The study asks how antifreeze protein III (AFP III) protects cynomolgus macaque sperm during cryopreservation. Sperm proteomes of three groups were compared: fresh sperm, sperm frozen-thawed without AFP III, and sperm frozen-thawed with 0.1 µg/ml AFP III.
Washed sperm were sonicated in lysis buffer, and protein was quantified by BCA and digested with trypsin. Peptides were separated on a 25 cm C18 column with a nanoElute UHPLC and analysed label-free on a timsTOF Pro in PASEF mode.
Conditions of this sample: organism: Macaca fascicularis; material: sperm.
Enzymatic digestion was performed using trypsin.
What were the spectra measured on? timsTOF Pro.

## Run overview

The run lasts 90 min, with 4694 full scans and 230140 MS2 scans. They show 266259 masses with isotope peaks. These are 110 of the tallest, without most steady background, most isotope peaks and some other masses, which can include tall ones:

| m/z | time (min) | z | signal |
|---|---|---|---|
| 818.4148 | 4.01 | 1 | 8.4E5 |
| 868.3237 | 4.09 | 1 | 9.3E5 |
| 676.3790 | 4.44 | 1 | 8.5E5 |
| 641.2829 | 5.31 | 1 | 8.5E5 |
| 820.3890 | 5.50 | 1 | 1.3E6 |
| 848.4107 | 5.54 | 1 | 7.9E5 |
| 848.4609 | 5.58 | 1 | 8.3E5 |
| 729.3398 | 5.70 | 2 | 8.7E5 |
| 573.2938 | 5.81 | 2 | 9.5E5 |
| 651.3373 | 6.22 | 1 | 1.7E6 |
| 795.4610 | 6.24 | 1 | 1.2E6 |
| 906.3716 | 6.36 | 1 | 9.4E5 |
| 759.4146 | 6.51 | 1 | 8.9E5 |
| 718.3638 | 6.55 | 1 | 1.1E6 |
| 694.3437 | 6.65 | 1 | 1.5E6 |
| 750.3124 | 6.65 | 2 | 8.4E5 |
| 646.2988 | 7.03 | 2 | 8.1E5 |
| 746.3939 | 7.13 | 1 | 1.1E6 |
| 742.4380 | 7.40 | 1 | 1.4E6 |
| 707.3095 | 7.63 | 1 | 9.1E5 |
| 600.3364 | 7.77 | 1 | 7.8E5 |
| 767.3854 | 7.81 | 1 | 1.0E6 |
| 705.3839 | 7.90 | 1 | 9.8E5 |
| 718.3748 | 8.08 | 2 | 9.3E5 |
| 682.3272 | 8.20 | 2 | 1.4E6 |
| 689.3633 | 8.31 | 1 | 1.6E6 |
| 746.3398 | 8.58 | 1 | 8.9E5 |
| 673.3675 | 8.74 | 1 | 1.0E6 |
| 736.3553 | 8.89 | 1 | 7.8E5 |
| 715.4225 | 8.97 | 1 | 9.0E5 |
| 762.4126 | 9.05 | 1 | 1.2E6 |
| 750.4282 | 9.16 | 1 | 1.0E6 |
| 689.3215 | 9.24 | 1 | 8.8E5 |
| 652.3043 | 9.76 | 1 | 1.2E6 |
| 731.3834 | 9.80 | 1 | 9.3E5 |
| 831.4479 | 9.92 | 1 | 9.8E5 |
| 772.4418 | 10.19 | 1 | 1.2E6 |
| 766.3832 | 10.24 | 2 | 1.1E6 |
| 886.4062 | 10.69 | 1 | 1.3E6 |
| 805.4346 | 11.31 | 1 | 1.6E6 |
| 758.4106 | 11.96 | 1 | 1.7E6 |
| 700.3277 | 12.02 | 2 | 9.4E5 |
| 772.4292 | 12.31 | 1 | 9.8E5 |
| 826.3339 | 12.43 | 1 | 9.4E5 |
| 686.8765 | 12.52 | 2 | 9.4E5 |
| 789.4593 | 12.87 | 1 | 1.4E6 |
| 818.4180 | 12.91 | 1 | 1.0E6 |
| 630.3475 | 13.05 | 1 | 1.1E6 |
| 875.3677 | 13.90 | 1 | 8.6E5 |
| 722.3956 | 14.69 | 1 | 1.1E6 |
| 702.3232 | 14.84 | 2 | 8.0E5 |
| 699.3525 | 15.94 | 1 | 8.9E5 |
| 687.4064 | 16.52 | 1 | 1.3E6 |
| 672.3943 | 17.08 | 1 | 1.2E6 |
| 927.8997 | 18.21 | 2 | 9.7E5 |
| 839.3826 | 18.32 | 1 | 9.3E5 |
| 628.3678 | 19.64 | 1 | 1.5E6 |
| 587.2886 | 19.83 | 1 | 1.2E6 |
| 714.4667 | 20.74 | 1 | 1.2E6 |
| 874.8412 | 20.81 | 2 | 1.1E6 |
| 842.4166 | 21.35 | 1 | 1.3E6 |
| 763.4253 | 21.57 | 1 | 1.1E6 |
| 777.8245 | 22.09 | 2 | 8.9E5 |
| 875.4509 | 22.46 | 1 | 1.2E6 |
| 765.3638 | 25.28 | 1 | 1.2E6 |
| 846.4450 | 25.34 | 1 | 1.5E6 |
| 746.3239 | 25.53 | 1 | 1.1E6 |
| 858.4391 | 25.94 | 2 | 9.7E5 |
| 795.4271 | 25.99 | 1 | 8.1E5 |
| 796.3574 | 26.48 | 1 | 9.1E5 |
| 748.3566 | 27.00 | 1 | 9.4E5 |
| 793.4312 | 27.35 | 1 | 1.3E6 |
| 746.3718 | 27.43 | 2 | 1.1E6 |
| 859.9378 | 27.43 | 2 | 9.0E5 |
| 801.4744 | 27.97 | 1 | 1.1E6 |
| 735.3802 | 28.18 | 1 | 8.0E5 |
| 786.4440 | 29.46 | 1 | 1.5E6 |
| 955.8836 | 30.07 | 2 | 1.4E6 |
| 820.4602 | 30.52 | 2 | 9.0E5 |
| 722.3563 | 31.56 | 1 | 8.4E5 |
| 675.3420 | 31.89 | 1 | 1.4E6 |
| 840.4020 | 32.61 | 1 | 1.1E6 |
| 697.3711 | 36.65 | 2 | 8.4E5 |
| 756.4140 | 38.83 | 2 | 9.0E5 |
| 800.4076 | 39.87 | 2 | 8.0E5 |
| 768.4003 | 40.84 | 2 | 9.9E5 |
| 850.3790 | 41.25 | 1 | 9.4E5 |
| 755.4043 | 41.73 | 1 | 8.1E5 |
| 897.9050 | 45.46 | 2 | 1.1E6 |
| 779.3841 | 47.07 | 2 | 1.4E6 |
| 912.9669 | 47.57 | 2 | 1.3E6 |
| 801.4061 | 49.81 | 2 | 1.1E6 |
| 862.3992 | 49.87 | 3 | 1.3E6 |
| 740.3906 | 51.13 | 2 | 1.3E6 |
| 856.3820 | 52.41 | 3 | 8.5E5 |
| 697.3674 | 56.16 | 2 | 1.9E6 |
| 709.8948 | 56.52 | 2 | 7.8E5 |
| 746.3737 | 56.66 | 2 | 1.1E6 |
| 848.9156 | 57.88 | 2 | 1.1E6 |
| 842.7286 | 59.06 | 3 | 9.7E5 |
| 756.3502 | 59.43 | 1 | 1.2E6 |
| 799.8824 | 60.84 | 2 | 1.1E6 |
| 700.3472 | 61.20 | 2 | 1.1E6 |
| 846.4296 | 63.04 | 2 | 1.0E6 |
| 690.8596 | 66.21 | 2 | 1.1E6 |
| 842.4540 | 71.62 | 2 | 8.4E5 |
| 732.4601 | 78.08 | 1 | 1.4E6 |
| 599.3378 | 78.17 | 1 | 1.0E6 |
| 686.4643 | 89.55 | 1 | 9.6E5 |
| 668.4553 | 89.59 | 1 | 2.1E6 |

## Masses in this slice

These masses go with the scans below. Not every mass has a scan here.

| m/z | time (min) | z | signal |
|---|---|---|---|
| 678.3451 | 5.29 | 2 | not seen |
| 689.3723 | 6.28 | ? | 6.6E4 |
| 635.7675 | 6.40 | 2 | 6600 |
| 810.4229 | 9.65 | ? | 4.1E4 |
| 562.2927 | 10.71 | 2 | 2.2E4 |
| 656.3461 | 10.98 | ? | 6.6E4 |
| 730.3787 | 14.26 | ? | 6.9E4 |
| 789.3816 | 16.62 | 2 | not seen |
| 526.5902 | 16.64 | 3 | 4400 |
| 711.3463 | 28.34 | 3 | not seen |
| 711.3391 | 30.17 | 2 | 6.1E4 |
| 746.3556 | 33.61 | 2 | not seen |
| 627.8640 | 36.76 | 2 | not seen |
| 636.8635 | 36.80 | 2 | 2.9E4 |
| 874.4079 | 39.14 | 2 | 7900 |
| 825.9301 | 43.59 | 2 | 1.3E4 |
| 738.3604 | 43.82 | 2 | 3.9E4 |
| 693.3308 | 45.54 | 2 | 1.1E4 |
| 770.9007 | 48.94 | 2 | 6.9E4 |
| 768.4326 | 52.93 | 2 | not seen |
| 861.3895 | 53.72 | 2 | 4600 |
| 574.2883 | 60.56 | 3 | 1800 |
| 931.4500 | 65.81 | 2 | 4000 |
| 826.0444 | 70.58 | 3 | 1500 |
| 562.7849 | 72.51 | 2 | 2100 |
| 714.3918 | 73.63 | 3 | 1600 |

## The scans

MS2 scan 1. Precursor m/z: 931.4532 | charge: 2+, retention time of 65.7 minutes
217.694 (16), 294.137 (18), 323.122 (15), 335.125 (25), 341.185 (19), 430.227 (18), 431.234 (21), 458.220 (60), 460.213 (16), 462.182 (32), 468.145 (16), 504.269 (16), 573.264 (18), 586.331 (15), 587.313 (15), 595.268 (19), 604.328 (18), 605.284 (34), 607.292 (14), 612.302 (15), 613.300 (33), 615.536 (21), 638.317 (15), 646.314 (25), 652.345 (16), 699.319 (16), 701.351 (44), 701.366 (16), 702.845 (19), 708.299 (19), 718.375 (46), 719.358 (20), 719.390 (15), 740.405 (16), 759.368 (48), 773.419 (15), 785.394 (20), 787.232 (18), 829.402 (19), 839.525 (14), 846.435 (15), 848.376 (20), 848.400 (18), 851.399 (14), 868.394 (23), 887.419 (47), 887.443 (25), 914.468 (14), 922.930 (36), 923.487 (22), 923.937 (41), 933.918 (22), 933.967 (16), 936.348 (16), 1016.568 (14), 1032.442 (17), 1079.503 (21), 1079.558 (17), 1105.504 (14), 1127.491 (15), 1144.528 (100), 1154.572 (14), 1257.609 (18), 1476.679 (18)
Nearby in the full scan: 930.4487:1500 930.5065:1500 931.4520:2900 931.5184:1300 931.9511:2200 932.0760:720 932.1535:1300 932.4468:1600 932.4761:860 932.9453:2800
Peak identities: y10 at 1144.528; b4 at 458.220; y7 at 759.368; b6 at 718.375; b6-17 at 701.351; prec-17^2+ at 922.930; b5 at 605.284; y8 at 887.443; b7-17 at 829.402; y12^2+ at 702.845; y6-17 at 595.268; a4 at 430.227; y11 at 1257.609; y6 at 612.302; b7 at 846.435; y10-17 at 1127.491
Sequences that fit:
- TNLEFLQEQFNSIAAH (0.60)
- something else (0.40)

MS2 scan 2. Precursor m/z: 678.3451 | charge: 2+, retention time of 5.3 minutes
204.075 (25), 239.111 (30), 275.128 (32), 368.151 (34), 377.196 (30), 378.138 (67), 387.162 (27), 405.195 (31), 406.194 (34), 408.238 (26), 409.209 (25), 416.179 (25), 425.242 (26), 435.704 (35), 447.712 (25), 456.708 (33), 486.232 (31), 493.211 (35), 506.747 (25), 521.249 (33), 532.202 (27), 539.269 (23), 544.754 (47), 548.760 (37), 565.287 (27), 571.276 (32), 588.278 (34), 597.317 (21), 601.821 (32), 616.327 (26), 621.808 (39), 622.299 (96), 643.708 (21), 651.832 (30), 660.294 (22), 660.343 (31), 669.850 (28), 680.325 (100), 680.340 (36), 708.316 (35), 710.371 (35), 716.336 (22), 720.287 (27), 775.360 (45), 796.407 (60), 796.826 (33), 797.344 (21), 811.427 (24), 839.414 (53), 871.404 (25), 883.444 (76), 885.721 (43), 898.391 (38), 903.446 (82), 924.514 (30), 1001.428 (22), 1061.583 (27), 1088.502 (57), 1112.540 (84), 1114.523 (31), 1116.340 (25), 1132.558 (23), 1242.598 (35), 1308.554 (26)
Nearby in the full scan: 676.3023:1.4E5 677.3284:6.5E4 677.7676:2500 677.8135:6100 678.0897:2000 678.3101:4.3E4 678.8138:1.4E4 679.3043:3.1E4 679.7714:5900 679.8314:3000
Peak identities: b9 at 1112.540; y7 at 903.446; b7 at 839.414; y6 at 775.360; y10^2+ at 621.808; b6 at 710.371; y10 at 1242.598; y9^2+ at 571.276; prec-17^2+ at 669.850; y3-17 at 387.162
Sequences that fit:
- LTTHKEELC[Carbamidomethyl]PK (0.99)

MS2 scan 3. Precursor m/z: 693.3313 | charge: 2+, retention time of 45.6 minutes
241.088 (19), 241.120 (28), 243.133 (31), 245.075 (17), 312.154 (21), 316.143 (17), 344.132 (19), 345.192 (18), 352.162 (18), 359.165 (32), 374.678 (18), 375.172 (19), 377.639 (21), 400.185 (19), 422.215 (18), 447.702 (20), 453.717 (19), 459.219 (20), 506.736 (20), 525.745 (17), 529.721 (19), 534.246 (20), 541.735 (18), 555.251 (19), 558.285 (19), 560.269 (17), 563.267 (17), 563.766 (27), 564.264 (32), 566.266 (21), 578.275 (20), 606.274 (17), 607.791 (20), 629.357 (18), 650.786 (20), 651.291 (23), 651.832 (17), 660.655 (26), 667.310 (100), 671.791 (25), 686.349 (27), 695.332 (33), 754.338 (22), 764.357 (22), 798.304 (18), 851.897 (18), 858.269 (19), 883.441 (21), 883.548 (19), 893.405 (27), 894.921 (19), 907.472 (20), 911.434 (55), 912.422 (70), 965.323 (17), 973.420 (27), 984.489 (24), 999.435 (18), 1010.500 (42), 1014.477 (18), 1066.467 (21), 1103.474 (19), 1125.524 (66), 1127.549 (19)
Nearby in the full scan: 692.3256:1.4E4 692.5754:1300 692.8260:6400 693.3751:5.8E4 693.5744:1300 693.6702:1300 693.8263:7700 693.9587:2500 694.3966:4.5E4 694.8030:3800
Peak identities: b7 at 667.310; b11 at 1125.524; b9 at 911.434; b10 at 1010.500; y2-18 at 243.133; b8 at 764.357; b6 at 566.266; a9 at 883.441; b9-17^2+ at 447.702; internal-PFVD at 459.219; b3-18 at 241.088; y10 at 1127.549; internal-NLGH at 422.215; y9 at 1014.477; b11^2+ at 563.267
Sequences that fit:
- SGNLGHTPFVDEL (0.99)

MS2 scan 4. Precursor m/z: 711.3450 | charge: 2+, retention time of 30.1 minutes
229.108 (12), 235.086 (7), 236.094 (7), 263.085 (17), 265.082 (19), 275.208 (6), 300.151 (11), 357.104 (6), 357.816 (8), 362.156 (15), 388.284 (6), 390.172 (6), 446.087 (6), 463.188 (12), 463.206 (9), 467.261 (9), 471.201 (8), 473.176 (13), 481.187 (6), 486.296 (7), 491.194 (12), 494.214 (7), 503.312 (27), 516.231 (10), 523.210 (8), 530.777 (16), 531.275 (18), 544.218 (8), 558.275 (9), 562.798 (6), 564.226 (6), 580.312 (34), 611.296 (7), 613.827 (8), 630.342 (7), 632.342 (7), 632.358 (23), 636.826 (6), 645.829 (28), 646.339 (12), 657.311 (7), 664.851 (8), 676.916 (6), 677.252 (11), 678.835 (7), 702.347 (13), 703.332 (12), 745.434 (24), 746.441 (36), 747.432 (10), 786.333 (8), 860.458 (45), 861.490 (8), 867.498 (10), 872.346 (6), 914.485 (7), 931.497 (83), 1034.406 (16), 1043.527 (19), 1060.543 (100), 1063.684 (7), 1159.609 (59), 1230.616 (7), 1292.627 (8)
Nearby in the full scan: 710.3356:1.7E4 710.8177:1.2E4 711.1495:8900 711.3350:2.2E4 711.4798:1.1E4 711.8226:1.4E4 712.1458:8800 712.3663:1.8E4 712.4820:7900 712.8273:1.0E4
Peak identities: y9 at 1060.543; y8 at 931.497; y10 at 1159.609; y7 at 860.458; y10^2+ at 580.312; y11^2+ at 645.829; y4 at 503.312; y6 at 745.434; y5 at 632.358; y9-17 at 1043.527; y9^2+ M+1 at 531.275; b2 at 263.085; y9^2+ at 530.777; b9 at 1034.406; b3 at 362.156; prec-18^2+ at 702.347; b4-18 at 473.176; b4 at 491.194; internal-VEA at 300.151; b6 at 677.252; b5-18 at 544.218; y8-17 at 914.485; y4-17 at 486.296; a2 at 235.086; y2 at 275.208; y3 at 388.284; y11-18^2+ at 636.826
Sequences that fit:
- MMVEADLEDIKK (0.99)

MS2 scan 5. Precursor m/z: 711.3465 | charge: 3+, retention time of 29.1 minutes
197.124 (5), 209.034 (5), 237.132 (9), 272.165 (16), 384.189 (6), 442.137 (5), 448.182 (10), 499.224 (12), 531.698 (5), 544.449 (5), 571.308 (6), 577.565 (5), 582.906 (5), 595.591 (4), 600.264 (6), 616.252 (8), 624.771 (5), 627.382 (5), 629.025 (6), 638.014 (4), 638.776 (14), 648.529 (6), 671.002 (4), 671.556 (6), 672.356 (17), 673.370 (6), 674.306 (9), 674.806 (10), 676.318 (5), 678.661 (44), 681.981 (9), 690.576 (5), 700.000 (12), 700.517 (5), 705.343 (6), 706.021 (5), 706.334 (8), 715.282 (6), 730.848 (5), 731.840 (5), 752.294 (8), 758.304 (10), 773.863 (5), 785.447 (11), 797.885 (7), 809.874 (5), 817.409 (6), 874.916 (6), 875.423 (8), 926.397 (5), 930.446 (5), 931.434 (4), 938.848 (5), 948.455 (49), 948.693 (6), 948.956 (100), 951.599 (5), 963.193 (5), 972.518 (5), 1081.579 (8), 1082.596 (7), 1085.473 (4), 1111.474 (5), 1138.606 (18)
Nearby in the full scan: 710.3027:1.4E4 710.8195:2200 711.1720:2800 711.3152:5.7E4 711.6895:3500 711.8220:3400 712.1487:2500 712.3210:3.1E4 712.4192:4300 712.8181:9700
Peak identities: y17^2+ M+1 at 948.956; y17^2+ at 948.455; y11 at 1138.606; y6 at 672.356; y2 at 272.165; b11^2+ at 638.776; b4 at 499.224; y7 at 785.447; b12^2+ M+1 at 674.806; b12^2+ at 674.306; b2 at 237.132; y16^2+ M+1 at 875.423; y10 at 1081.579; prec-18^3+ at 705.343; y5 at 571.308; y16^2+ at 874.916; y3-17 at 384.189; b5 at 600.264; y15^2+ at 817.409; b13^2+ at 730.848; b15^2+ at 809.874
Sequences that fit:
- VHFDTQEHGPQAITGLEPR (0.99)

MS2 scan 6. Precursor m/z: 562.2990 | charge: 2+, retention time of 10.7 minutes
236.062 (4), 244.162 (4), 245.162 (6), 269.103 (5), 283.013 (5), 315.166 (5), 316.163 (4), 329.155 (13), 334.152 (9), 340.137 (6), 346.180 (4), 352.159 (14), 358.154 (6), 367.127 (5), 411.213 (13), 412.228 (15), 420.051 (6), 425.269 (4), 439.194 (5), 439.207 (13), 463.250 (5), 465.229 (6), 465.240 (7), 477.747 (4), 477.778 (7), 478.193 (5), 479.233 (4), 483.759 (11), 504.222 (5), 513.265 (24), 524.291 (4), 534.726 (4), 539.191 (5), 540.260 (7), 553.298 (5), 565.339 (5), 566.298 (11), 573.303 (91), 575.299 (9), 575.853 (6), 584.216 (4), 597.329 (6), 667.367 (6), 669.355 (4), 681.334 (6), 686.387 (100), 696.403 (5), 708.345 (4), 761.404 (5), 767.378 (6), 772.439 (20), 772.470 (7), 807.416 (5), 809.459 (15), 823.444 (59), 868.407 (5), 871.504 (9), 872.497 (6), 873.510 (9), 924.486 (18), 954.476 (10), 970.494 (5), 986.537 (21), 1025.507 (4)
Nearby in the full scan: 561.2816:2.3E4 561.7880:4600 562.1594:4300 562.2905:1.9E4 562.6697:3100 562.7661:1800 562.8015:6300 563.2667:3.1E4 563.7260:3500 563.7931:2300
Peak identities: y8 at 986.537; y6 at 772.439; b3 at 352.159; y7 at 871.504; b3-18 at 334.152; b4 at 465.240; prec-18^2+ at 553.298
Sequences that fit:
- HDVIALYHR (0.90)

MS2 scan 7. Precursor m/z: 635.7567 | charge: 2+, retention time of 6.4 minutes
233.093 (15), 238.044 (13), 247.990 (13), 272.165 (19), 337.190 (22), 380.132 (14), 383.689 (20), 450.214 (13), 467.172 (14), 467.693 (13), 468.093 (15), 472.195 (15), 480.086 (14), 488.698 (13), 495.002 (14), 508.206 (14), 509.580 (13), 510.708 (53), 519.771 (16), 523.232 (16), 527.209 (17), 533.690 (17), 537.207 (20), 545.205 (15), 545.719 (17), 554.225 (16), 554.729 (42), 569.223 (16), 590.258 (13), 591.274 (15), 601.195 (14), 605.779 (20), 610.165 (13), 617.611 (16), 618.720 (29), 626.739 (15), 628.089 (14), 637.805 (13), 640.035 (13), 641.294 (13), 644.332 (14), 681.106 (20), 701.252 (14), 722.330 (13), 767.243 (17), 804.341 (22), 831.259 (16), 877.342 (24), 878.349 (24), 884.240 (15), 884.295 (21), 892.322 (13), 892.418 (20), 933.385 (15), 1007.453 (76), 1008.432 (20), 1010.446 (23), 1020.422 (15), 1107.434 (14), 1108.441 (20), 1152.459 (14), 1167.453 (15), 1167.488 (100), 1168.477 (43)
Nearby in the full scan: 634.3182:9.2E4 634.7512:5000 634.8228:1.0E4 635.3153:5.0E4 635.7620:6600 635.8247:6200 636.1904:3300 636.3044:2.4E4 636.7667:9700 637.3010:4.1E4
Peak identities: y8^2+ at 510.708; b7 M+1 at 878.349; b7 at 877.342; y6 at 804.341; y9-17^2+ at 545.719; y9^2+ at 554.225; y7 at 933.385; y8 at 1020.422; b2-18 at 233.093; b4 at 467.172; y9 at 1107.434
Sequences that fit:
- YSSEC[Carbamidomethyl]HLC[Carbamidomethyl]SK (0.99)

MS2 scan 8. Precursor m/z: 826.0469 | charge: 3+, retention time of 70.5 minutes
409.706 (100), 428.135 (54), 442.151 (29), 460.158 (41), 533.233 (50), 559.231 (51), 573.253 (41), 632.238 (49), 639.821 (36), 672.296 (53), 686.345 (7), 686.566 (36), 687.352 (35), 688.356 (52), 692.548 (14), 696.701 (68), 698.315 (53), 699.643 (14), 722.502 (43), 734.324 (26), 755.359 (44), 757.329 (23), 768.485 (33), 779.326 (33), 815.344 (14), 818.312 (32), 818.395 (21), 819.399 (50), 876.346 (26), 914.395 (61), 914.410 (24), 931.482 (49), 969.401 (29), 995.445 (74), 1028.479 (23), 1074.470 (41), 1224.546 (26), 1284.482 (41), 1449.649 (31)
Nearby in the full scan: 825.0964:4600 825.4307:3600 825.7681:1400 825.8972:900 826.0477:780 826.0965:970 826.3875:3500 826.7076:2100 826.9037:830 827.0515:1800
Peak identities: none
Sequences that fit: no confident match

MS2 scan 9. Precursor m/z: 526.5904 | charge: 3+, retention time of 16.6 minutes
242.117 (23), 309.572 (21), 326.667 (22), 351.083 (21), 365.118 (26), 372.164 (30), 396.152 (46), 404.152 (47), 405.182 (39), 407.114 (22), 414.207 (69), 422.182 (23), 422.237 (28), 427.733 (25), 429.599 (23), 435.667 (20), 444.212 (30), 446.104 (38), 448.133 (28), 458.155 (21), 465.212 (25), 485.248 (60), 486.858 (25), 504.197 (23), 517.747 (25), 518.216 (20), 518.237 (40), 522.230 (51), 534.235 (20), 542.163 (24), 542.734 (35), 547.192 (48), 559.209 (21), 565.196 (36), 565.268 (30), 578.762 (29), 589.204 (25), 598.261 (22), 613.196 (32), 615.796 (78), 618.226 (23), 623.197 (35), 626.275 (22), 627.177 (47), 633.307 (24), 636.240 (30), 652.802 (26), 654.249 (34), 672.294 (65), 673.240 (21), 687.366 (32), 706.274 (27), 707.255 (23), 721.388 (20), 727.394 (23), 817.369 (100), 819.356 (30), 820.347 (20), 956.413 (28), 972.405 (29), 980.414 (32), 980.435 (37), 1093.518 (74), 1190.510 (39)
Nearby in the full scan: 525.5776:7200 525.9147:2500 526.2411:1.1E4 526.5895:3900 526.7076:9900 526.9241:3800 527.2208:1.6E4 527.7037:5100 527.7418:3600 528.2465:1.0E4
Peak identities: y6 at 817.369; y9^2+ at 615.796; y8 at 1093.518; b4 at 485.248; y7 at 980.435; b9^2+ at 578.762; y3 at 422.237
Sequences that fit:
- LAYHIYHEEFQK (0.90)

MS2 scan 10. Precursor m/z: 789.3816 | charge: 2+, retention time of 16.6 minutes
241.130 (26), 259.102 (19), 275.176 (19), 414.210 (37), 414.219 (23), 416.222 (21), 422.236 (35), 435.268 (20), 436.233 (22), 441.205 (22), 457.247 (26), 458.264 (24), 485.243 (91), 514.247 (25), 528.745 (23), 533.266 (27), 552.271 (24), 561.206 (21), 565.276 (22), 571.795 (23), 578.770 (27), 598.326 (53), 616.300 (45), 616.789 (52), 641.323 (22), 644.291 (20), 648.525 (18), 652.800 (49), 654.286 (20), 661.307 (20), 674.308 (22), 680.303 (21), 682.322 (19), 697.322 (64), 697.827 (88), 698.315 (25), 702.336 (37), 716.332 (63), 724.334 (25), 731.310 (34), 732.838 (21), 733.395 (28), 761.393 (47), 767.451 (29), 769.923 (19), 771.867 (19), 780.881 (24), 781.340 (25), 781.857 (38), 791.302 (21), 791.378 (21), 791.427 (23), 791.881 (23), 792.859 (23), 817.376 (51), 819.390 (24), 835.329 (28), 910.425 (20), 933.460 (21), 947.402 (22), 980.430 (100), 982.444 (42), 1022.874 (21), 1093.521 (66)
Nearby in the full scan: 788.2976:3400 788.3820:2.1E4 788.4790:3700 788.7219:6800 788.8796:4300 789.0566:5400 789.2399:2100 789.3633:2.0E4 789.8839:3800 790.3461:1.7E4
Same neutral mass as scan 9, at another charge and at about the same time. Shared peaks include that scan's b4, b9^2+, y3, y6, y7 and y8.
Peak identities: y7 at 980.430; b4 at 485.243; y10^2+ M+1 at 697.827; y8 at 1093.521; y10^2+ at 697.322; b11^2+ at 716.332; b5 at 598.326; y6 at 817.376; b6 at 761.393; internal-YHI at 414.210; y3 at 422.236; a6 at 733.395; b9^2+ at 578.770; y4-18 at 533.266; y11-17^2+ at 724.334; b8^2+ at 514.247; prec-17^2+ at 780.881; y11^2+ at 732.838
Sequences that fit:
- LAYHIYHEEFQK (0.99)

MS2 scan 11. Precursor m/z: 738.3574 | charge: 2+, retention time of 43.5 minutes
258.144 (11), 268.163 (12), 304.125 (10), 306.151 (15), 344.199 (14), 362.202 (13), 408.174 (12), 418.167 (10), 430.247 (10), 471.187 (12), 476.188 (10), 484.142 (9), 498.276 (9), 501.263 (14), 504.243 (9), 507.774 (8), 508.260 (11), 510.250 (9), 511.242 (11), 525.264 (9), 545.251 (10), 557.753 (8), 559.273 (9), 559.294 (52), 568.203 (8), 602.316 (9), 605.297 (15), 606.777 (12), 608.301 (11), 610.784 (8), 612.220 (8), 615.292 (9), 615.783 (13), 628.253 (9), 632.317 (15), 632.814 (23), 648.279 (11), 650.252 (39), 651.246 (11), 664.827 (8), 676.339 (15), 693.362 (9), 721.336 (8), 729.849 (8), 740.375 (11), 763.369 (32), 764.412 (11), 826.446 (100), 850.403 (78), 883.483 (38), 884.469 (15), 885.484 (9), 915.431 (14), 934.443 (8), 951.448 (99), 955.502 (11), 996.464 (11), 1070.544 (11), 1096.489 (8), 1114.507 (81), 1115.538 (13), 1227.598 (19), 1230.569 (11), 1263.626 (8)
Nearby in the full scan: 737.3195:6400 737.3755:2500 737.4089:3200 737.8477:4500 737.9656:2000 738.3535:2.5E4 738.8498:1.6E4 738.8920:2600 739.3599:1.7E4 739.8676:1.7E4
Peak identities: y8 at 951.448; y9 at 1114.507; y7 at 850.403; y6 at 763.369; y10 at 1227.598; y2 at 306.151; y5 at 676.339; y10-18^2+ at 605.297; b3-18 at 344.199; b3 at 362.202; b5-18 at 608.301; b4 at 525.264; prec-17^2+ at 729.849; y9^2+ at 557.753; y11^2+ at 664.827; y9-18 at 1096.489
Sequences that fit:
- FTIYTSSELQMR (0.99)

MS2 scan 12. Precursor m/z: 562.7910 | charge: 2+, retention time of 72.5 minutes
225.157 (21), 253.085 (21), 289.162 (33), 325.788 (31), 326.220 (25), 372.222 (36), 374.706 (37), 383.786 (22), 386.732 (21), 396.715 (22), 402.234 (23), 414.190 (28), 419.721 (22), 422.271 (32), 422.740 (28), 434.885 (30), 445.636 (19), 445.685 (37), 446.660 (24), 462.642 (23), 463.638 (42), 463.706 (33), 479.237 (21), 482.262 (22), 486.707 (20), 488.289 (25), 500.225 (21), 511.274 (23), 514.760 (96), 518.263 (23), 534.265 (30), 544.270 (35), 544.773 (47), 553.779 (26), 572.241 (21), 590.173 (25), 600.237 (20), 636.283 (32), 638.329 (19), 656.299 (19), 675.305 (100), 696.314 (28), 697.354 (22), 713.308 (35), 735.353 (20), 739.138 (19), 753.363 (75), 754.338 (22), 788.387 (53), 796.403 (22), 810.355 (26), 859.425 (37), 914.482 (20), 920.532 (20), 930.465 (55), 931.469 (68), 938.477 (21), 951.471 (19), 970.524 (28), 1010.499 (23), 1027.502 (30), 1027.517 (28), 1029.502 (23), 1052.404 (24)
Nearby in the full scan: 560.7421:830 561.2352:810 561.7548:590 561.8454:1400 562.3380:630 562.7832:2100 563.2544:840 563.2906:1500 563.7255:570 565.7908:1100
Peak identities: y7 at 675.305; b8 at 753.363; y10 at 930.465; y8 at 788.387; y9 at 859.425; y4 at 372.222; y6 at 544.270; y11 at 1027.517; prec-18^2+ at 553.779; y11-17 at 1010.499; b8-18 at 735.353; b7 at 638.329
Sequences that fit:
- PPAAIMGDGPAK (0.90)

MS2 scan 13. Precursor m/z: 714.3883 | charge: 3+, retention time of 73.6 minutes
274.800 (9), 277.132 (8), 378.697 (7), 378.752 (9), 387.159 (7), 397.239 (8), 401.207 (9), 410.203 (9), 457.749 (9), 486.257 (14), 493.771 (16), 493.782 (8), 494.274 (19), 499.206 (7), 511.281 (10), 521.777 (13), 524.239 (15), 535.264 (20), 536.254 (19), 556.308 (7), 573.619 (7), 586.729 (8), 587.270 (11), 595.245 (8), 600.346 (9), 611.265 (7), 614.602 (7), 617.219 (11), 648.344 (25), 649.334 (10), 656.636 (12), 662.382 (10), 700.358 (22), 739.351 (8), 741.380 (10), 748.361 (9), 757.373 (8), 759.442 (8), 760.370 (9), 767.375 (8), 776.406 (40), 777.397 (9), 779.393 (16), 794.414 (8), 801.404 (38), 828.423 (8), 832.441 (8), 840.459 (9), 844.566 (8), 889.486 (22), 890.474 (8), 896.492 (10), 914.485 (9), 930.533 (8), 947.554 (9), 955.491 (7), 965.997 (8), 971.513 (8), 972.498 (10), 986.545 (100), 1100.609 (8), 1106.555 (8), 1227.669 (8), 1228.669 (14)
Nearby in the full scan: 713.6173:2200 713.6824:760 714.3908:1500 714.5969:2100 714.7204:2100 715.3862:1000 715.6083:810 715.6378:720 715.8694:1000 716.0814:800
Peak identities: y8 at 986.545; y6 at 776.406; b8 at 801.404; y5 at 648.344; y7 at 889.486; y4 at 535.264; y8^2+ M+1 at 494.274; y8^2+ at 493.771; b9-18 at 896.492; y12-17^2+ at 662.382; b9 at 914.485; y11 at 1227.669; b4-18 at 397.239; b10 at 971.513; y18-17^2+ at 955.491; internal-SGNQ at 387.159
Sequences that fit:
- TLSLSGNQLGALPLQLC[Carbamidomethyl]SLR (0.90)

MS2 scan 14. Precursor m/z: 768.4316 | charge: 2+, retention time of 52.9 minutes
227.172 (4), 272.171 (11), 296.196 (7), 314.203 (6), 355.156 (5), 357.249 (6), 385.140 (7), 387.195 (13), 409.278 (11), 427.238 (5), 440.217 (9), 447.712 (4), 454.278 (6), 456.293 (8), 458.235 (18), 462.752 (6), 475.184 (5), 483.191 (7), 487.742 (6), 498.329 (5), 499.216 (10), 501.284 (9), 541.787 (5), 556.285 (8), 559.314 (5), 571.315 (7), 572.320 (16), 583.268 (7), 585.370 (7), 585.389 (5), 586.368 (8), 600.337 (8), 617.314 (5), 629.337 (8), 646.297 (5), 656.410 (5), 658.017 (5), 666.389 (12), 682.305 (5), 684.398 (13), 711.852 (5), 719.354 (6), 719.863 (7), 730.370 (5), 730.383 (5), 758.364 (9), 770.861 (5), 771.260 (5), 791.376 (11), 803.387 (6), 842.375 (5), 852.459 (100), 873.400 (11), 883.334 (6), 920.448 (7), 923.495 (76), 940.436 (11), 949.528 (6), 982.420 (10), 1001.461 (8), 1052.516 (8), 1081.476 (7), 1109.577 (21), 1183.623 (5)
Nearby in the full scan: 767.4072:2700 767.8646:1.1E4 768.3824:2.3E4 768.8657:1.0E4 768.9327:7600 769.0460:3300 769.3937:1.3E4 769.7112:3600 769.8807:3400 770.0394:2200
Peak identities: y7 at 852.459; y8 at 923.495; y9 at 1109.577; internal-SLWA at 458.235; internal-SLW at 387.195; b6 at 684.398; b6-18 at 666.389; y2 at 272.171; b4-18 at 409.278; b3-18 at 296.196; b3 at 314.203; a6 at 656.410; b2 at 227.172
Sequences that fit:
- LLSLWAPQVQQPR (0.99)

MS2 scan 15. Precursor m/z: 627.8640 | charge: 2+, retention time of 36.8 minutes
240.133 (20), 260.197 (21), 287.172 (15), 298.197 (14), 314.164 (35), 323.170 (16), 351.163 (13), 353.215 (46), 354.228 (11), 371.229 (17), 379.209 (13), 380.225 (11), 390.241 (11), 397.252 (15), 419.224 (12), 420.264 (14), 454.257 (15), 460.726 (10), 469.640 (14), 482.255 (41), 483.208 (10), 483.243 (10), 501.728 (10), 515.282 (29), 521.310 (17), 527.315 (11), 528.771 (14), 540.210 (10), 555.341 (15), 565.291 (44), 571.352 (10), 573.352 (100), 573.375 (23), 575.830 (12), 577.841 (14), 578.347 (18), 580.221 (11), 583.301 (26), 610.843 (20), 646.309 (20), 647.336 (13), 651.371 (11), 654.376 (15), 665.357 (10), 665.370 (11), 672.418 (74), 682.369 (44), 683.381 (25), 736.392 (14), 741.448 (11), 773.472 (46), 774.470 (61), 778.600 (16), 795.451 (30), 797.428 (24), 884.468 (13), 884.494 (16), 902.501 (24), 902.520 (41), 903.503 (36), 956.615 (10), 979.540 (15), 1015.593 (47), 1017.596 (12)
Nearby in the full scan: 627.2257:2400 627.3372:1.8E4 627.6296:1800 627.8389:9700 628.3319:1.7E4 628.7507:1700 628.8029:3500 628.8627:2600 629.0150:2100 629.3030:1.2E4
Peak identities: y5 at 573.352; y6 at 672.418; y9 at 1015.593; y7 at 773.472; b3 at 353.215; b6 at 682.369; b5-18 at 565.291; b4 at 482.255; y8 at 902.520; b7 at 795.451; b5 at 583.301; y2 at 260.197; b2 at 240.133; y3-18 at 371.229; y8-18 at 884.494; y5-18 at 555.341; a6 at 654.376; b6-17 at 665.357
Sequences that fit:
- [Glu->pyro-Glu]-EKLETVIAELK (0.75)
- something else (0.25)

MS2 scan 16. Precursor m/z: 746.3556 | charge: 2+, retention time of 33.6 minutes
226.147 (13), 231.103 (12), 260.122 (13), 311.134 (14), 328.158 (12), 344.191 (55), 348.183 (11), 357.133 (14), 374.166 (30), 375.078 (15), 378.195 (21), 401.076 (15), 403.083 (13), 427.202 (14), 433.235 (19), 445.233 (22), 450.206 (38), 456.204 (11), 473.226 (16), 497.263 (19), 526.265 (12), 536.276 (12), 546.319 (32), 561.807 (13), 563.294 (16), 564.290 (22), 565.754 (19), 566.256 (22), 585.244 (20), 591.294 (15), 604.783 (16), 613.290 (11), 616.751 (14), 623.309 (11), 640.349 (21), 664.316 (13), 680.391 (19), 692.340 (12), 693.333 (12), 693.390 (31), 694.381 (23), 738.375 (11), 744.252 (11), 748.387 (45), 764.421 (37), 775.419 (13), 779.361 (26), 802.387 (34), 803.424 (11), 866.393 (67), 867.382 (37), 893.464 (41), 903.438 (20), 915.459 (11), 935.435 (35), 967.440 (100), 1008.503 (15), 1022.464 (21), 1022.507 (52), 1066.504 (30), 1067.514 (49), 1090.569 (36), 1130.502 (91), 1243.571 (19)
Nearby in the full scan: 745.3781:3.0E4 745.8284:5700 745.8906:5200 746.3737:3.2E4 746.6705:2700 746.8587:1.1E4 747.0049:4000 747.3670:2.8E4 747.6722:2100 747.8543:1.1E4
Compared with scan 11, this peptide measures about 16.00 Da heavier. Moved by the same mass, divided by the ion's charge: scan 11's y6 to 779.361, y7 to 866.393, y8 to 967.440, y9 to 1130.502, y9^2+ to 565.754.
Peak identities: y8 at 967.440; y9 at 1130.502; y7 at 866.393; b3-18 at 344.191; y3 at 450.206; y9-64 at 1066.504; y6 at 779.361; y9^2+ M+1 at 566.256; internal-TIY at 378.195; y8-64 at 903.438; y9^2+ at 565.754; y4 at 563.294; y10-18^2+ at 613.290
Sequences that fit:
- FTIYTSSELQM[Oxidation]R (0.99)

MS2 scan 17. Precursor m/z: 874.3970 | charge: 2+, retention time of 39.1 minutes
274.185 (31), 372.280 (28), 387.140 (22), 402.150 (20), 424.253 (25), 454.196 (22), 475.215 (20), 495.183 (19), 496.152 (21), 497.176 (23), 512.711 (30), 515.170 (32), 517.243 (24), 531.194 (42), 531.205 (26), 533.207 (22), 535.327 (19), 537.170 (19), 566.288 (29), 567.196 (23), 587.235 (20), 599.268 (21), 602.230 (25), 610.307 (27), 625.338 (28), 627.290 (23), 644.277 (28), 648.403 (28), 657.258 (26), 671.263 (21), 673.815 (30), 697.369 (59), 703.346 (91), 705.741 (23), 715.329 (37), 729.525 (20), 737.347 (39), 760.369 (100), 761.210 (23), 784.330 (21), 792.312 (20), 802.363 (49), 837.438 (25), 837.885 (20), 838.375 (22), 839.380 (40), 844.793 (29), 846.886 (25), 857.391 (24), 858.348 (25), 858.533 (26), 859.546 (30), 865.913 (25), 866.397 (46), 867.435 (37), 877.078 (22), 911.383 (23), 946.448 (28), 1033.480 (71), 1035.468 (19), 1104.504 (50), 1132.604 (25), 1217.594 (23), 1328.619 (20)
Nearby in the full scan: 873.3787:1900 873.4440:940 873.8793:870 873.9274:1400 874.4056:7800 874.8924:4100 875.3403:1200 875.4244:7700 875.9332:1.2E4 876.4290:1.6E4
Peak identities: y6 at 760.369; y5 at 703.346; y8 at 1033.480; y9 at 1104.504; b8 at 802.363; b7 at 715.329; y2 at 274.185; y11^2+ at 673.815; y4 at 566.288; b6 at 644.277; y7 at 946.448; b5 at 531.205; y8^2+ at 517.243; y10 at 1217.594; b8-18 at 784.330; y11-18 at 1328.619
Sequences that fit:
- GSQEELASWGHEYVR (0.99)

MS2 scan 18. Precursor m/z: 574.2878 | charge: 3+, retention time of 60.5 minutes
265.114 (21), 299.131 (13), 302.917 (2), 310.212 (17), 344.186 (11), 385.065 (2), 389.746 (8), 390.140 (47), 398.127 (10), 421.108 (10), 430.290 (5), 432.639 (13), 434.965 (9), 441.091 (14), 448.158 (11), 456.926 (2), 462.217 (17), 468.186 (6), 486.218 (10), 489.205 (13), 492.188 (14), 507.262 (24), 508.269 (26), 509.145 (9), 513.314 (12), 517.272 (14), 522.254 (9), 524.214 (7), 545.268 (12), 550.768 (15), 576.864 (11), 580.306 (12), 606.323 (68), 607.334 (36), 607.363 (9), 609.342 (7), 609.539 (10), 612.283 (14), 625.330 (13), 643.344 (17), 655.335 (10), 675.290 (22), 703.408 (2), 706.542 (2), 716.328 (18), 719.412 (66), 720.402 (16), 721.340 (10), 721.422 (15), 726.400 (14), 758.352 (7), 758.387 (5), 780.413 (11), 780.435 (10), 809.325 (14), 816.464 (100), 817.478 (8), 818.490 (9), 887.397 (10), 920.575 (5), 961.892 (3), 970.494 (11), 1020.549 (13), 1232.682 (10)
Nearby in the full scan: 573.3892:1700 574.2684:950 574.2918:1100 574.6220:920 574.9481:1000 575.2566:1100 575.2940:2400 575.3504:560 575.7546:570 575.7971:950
Peak identities: y7 at 816.464; y6 at 719.412; b3 at 390.140; y4 at 507.262; b4 at 489.205; b8-18 at 887.397
Sequences that fit:
- TQC[Carbamidomethyl]VPATFPLVFNAR (0.90)

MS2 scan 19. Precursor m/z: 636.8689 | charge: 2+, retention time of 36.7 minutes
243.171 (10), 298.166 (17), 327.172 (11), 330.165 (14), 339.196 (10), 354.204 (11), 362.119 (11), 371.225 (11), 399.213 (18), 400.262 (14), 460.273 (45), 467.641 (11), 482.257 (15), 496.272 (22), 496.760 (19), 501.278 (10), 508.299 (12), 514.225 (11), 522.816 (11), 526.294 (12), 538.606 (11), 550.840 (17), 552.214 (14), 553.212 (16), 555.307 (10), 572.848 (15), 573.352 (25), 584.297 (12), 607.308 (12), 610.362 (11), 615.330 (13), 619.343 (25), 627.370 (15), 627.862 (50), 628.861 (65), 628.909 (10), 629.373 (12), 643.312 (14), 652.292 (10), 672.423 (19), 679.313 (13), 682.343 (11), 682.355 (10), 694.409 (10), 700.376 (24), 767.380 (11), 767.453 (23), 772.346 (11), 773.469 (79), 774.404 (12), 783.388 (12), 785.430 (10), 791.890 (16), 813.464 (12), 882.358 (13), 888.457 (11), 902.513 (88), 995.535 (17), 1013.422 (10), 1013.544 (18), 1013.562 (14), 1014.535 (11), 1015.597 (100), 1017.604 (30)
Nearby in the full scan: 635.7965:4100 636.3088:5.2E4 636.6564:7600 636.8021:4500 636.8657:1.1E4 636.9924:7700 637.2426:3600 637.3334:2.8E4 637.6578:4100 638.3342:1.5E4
Peak identities: y9 at 1015.597; y8 at 902.513; y7 at 773.469; prec-18^2+ at 627.862; y4 at 460.273; y5 at 573.352; b6 at 700.376; y6 at 672.423; b9 at 1013.544; b9-18 at 995.535; b4-18 at 482.257; internal-ETV at 330.165; b7 at 813.464; y9^2+ at 508.299; b3 at 371.225; b3-17 at 354.204; y2-17 at 243.171; b10-17^2+ at 555.307
Sequences that fit:
- EKLETVIAELK (0.99)

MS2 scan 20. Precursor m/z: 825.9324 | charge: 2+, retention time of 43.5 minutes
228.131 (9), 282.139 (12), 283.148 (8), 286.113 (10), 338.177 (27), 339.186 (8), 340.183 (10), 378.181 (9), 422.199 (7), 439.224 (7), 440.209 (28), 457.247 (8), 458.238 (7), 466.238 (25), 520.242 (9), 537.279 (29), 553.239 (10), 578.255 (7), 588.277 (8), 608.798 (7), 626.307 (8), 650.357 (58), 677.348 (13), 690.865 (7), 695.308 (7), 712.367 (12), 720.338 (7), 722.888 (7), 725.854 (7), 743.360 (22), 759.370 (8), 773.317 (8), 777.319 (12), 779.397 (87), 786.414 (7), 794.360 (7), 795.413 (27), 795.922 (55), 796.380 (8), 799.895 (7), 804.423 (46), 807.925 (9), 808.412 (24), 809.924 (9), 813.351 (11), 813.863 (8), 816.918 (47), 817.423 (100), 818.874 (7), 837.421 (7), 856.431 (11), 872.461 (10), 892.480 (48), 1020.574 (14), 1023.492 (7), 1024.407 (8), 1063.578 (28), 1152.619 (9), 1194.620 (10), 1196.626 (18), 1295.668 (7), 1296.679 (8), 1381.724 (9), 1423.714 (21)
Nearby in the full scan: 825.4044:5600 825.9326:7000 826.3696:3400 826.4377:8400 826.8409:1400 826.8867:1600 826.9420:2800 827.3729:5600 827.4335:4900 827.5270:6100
Peak identities: prec-17^2+ at 817.423; y6 at 779.397; y5 at 650.357; y7 at 892.480; prec-18^2+ at 816.918; y4 at 537.279; y8 at 1063.578; b5-17 at 440.209; y2 at 338.177; y3 at 466.238; y12 at 1423.714; y12^2+ at 712.367; b3-17 at 282.139; y9 at 1194.620; b8 at 872.461; y4-17 at 520.242; b2 at 228.131; b6 at 588.277; b7 at 759.370; y10 M+1 at 1296.679; b5-18 at 439.224; y10 at 1295.668
Sequences that fit:
- QVAGTMK[Carbamyl]LELAQYR (0.90)

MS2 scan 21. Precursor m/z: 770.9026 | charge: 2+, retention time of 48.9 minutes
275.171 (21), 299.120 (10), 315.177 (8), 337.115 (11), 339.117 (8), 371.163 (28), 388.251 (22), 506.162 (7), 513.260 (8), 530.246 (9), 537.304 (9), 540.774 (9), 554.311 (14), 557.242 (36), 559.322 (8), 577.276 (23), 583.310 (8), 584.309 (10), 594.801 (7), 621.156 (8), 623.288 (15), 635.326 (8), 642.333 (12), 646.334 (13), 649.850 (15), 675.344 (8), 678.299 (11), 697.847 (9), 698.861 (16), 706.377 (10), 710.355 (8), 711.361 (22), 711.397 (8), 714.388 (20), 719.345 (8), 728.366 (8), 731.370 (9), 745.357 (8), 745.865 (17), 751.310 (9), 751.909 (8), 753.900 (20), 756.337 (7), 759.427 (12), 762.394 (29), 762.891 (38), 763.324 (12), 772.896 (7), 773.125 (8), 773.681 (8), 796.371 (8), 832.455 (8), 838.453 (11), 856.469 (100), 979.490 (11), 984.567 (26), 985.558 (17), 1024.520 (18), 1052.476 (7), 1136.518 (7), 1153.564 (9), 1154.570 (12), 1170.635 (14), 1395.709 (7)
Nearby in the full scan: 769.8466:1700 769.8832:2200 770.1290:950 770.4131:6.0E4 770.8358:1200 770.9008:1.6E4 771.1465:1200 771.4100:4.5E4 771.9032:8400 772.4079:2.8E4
Peak identities: y7 at 856.469; prec-17^2+ M+1 at 762.891; b4 at 557.242; prec-17^2+ at 762.394; b3 at 371.163; y8 at 984.567; b9^2+ at 577.276; y3 at 388.251; y2 at 275.171; b8 at 1024.520; y10^2+ at 649.850; y9 at 1170.635; y5 at 646.334; y6 at 759.427; b9 M+1 at 1154.570; y7-18 at 838.453; b11^2+ at 697.847; b9 at 1153.564; internal-WK at 315.177; b9-17 at 1136.518
Sequences that fit:
- NQQWKPIEELQK (0.99)

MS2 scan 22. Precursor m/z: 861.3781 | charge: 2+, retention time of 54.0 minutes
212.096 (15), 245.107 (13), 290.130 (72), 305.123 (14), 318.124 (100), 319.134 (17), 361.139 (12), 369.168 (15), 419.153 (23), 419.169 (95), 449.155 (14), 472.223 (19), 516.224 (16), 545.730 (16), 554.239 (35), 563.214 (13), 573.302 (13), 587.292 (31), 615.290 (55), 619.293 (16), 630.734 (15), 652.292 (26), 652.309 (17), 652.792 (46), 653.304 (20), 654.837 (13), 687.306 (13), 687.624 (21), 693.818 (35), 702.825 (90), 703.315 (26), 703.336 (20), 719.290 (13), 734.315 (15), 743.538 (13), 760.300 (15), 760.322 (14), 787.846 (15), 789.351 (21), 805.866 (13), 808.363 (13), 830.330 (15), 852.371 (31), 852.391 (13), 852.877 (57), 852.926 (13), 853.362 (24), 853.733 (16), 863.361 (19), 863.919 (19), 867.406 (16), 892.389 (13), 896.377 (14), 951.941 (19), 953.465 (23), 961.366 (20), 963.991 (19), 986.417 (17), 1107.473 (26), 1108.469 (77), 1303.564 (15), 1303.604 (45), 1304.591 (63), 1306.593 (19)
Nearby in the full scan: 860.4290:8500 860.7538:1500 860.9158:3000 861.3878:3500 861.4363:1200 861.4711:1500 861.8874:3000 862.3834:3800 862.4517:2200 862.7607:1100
Peak identities: b2 at 318.124; b3 at 419.169; y12^2+ at 702.825; a2 at 290.130; prec-17^2+ at 852.877; b5 at 615.290; y11 at 1303.604; y9^2+ at 554.239; y12-18^2+ at 693.818; y9 at 1107.473; y11^2+ at 652.309; y9-17^2+ at 545.730; b4 at 516.224; y7 at 896.377; b7-18 at 808.363; y2-17 at 245.107; prec-18^2+ at 852.391
Sequences that fit:
- MWTPVPNTEMSWDK (0.40)
- something else (0.60)

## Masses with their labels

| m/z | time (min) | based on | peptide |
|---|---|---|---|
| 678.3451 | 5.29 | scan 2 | LTTHKEELC[Carbamidomethyl]PK |
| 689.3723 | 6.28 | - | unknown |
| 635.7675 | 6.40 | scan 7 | YSSEC[Carbamidomethyl]HLC[Carbamidomethyl]SK |
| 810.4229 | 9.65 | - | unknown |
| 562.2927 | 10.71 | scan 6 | HDVIALYHR |
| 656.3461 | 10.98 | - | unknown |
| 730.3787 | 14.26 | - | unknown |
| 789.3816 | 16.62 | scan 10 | LAYHIYHEEFQK |
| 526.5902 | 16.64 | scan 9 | LAYHIYHEEFQK |
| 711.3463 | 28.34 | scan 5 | VHFDTQEHGPQAITGLEPR |
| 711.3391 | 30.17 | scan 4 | MMVEADLEDIKK |
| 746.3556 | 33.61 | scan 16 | FTIYTSSELQM[Oxidation]R |
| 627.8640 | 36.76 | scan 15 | [Glu->pyro-Glu]-EKLETVIAELK (uncertain) |
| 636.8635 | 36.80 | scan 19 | EKLETVIAELK |
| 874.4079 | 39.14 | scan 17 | GSQEELASWGHEYVR |
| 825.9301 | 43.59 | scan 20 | QVAGTMK[Carbamyl]LELAQYR |
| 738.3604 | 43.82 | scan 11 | FTIYTSSELQMR |
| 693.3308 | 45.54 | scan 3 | SGNLGHTPFVDEL |
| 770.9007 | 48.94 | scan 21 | NQQWKPIEELQK |
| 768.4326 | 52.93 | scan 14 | LLSLWAPQVQQPR |
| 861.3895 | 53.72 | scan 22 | MWTPVPNTEMSWDK (only a guess) |
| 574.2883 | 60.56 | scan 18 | TQC[Carbamidomethyl]VPATFPLVFNAR |
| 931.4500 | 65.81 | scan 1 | TNLEFLQEQFNSIAAH (uncertain) |
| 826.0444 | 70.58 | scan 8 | unknown |
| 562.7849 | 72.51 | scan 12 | PPAAIMGDGPAK |
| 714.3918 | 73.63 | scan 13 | TLSLSGNQLGALPLQLC[Carbamidomethyl]SLR |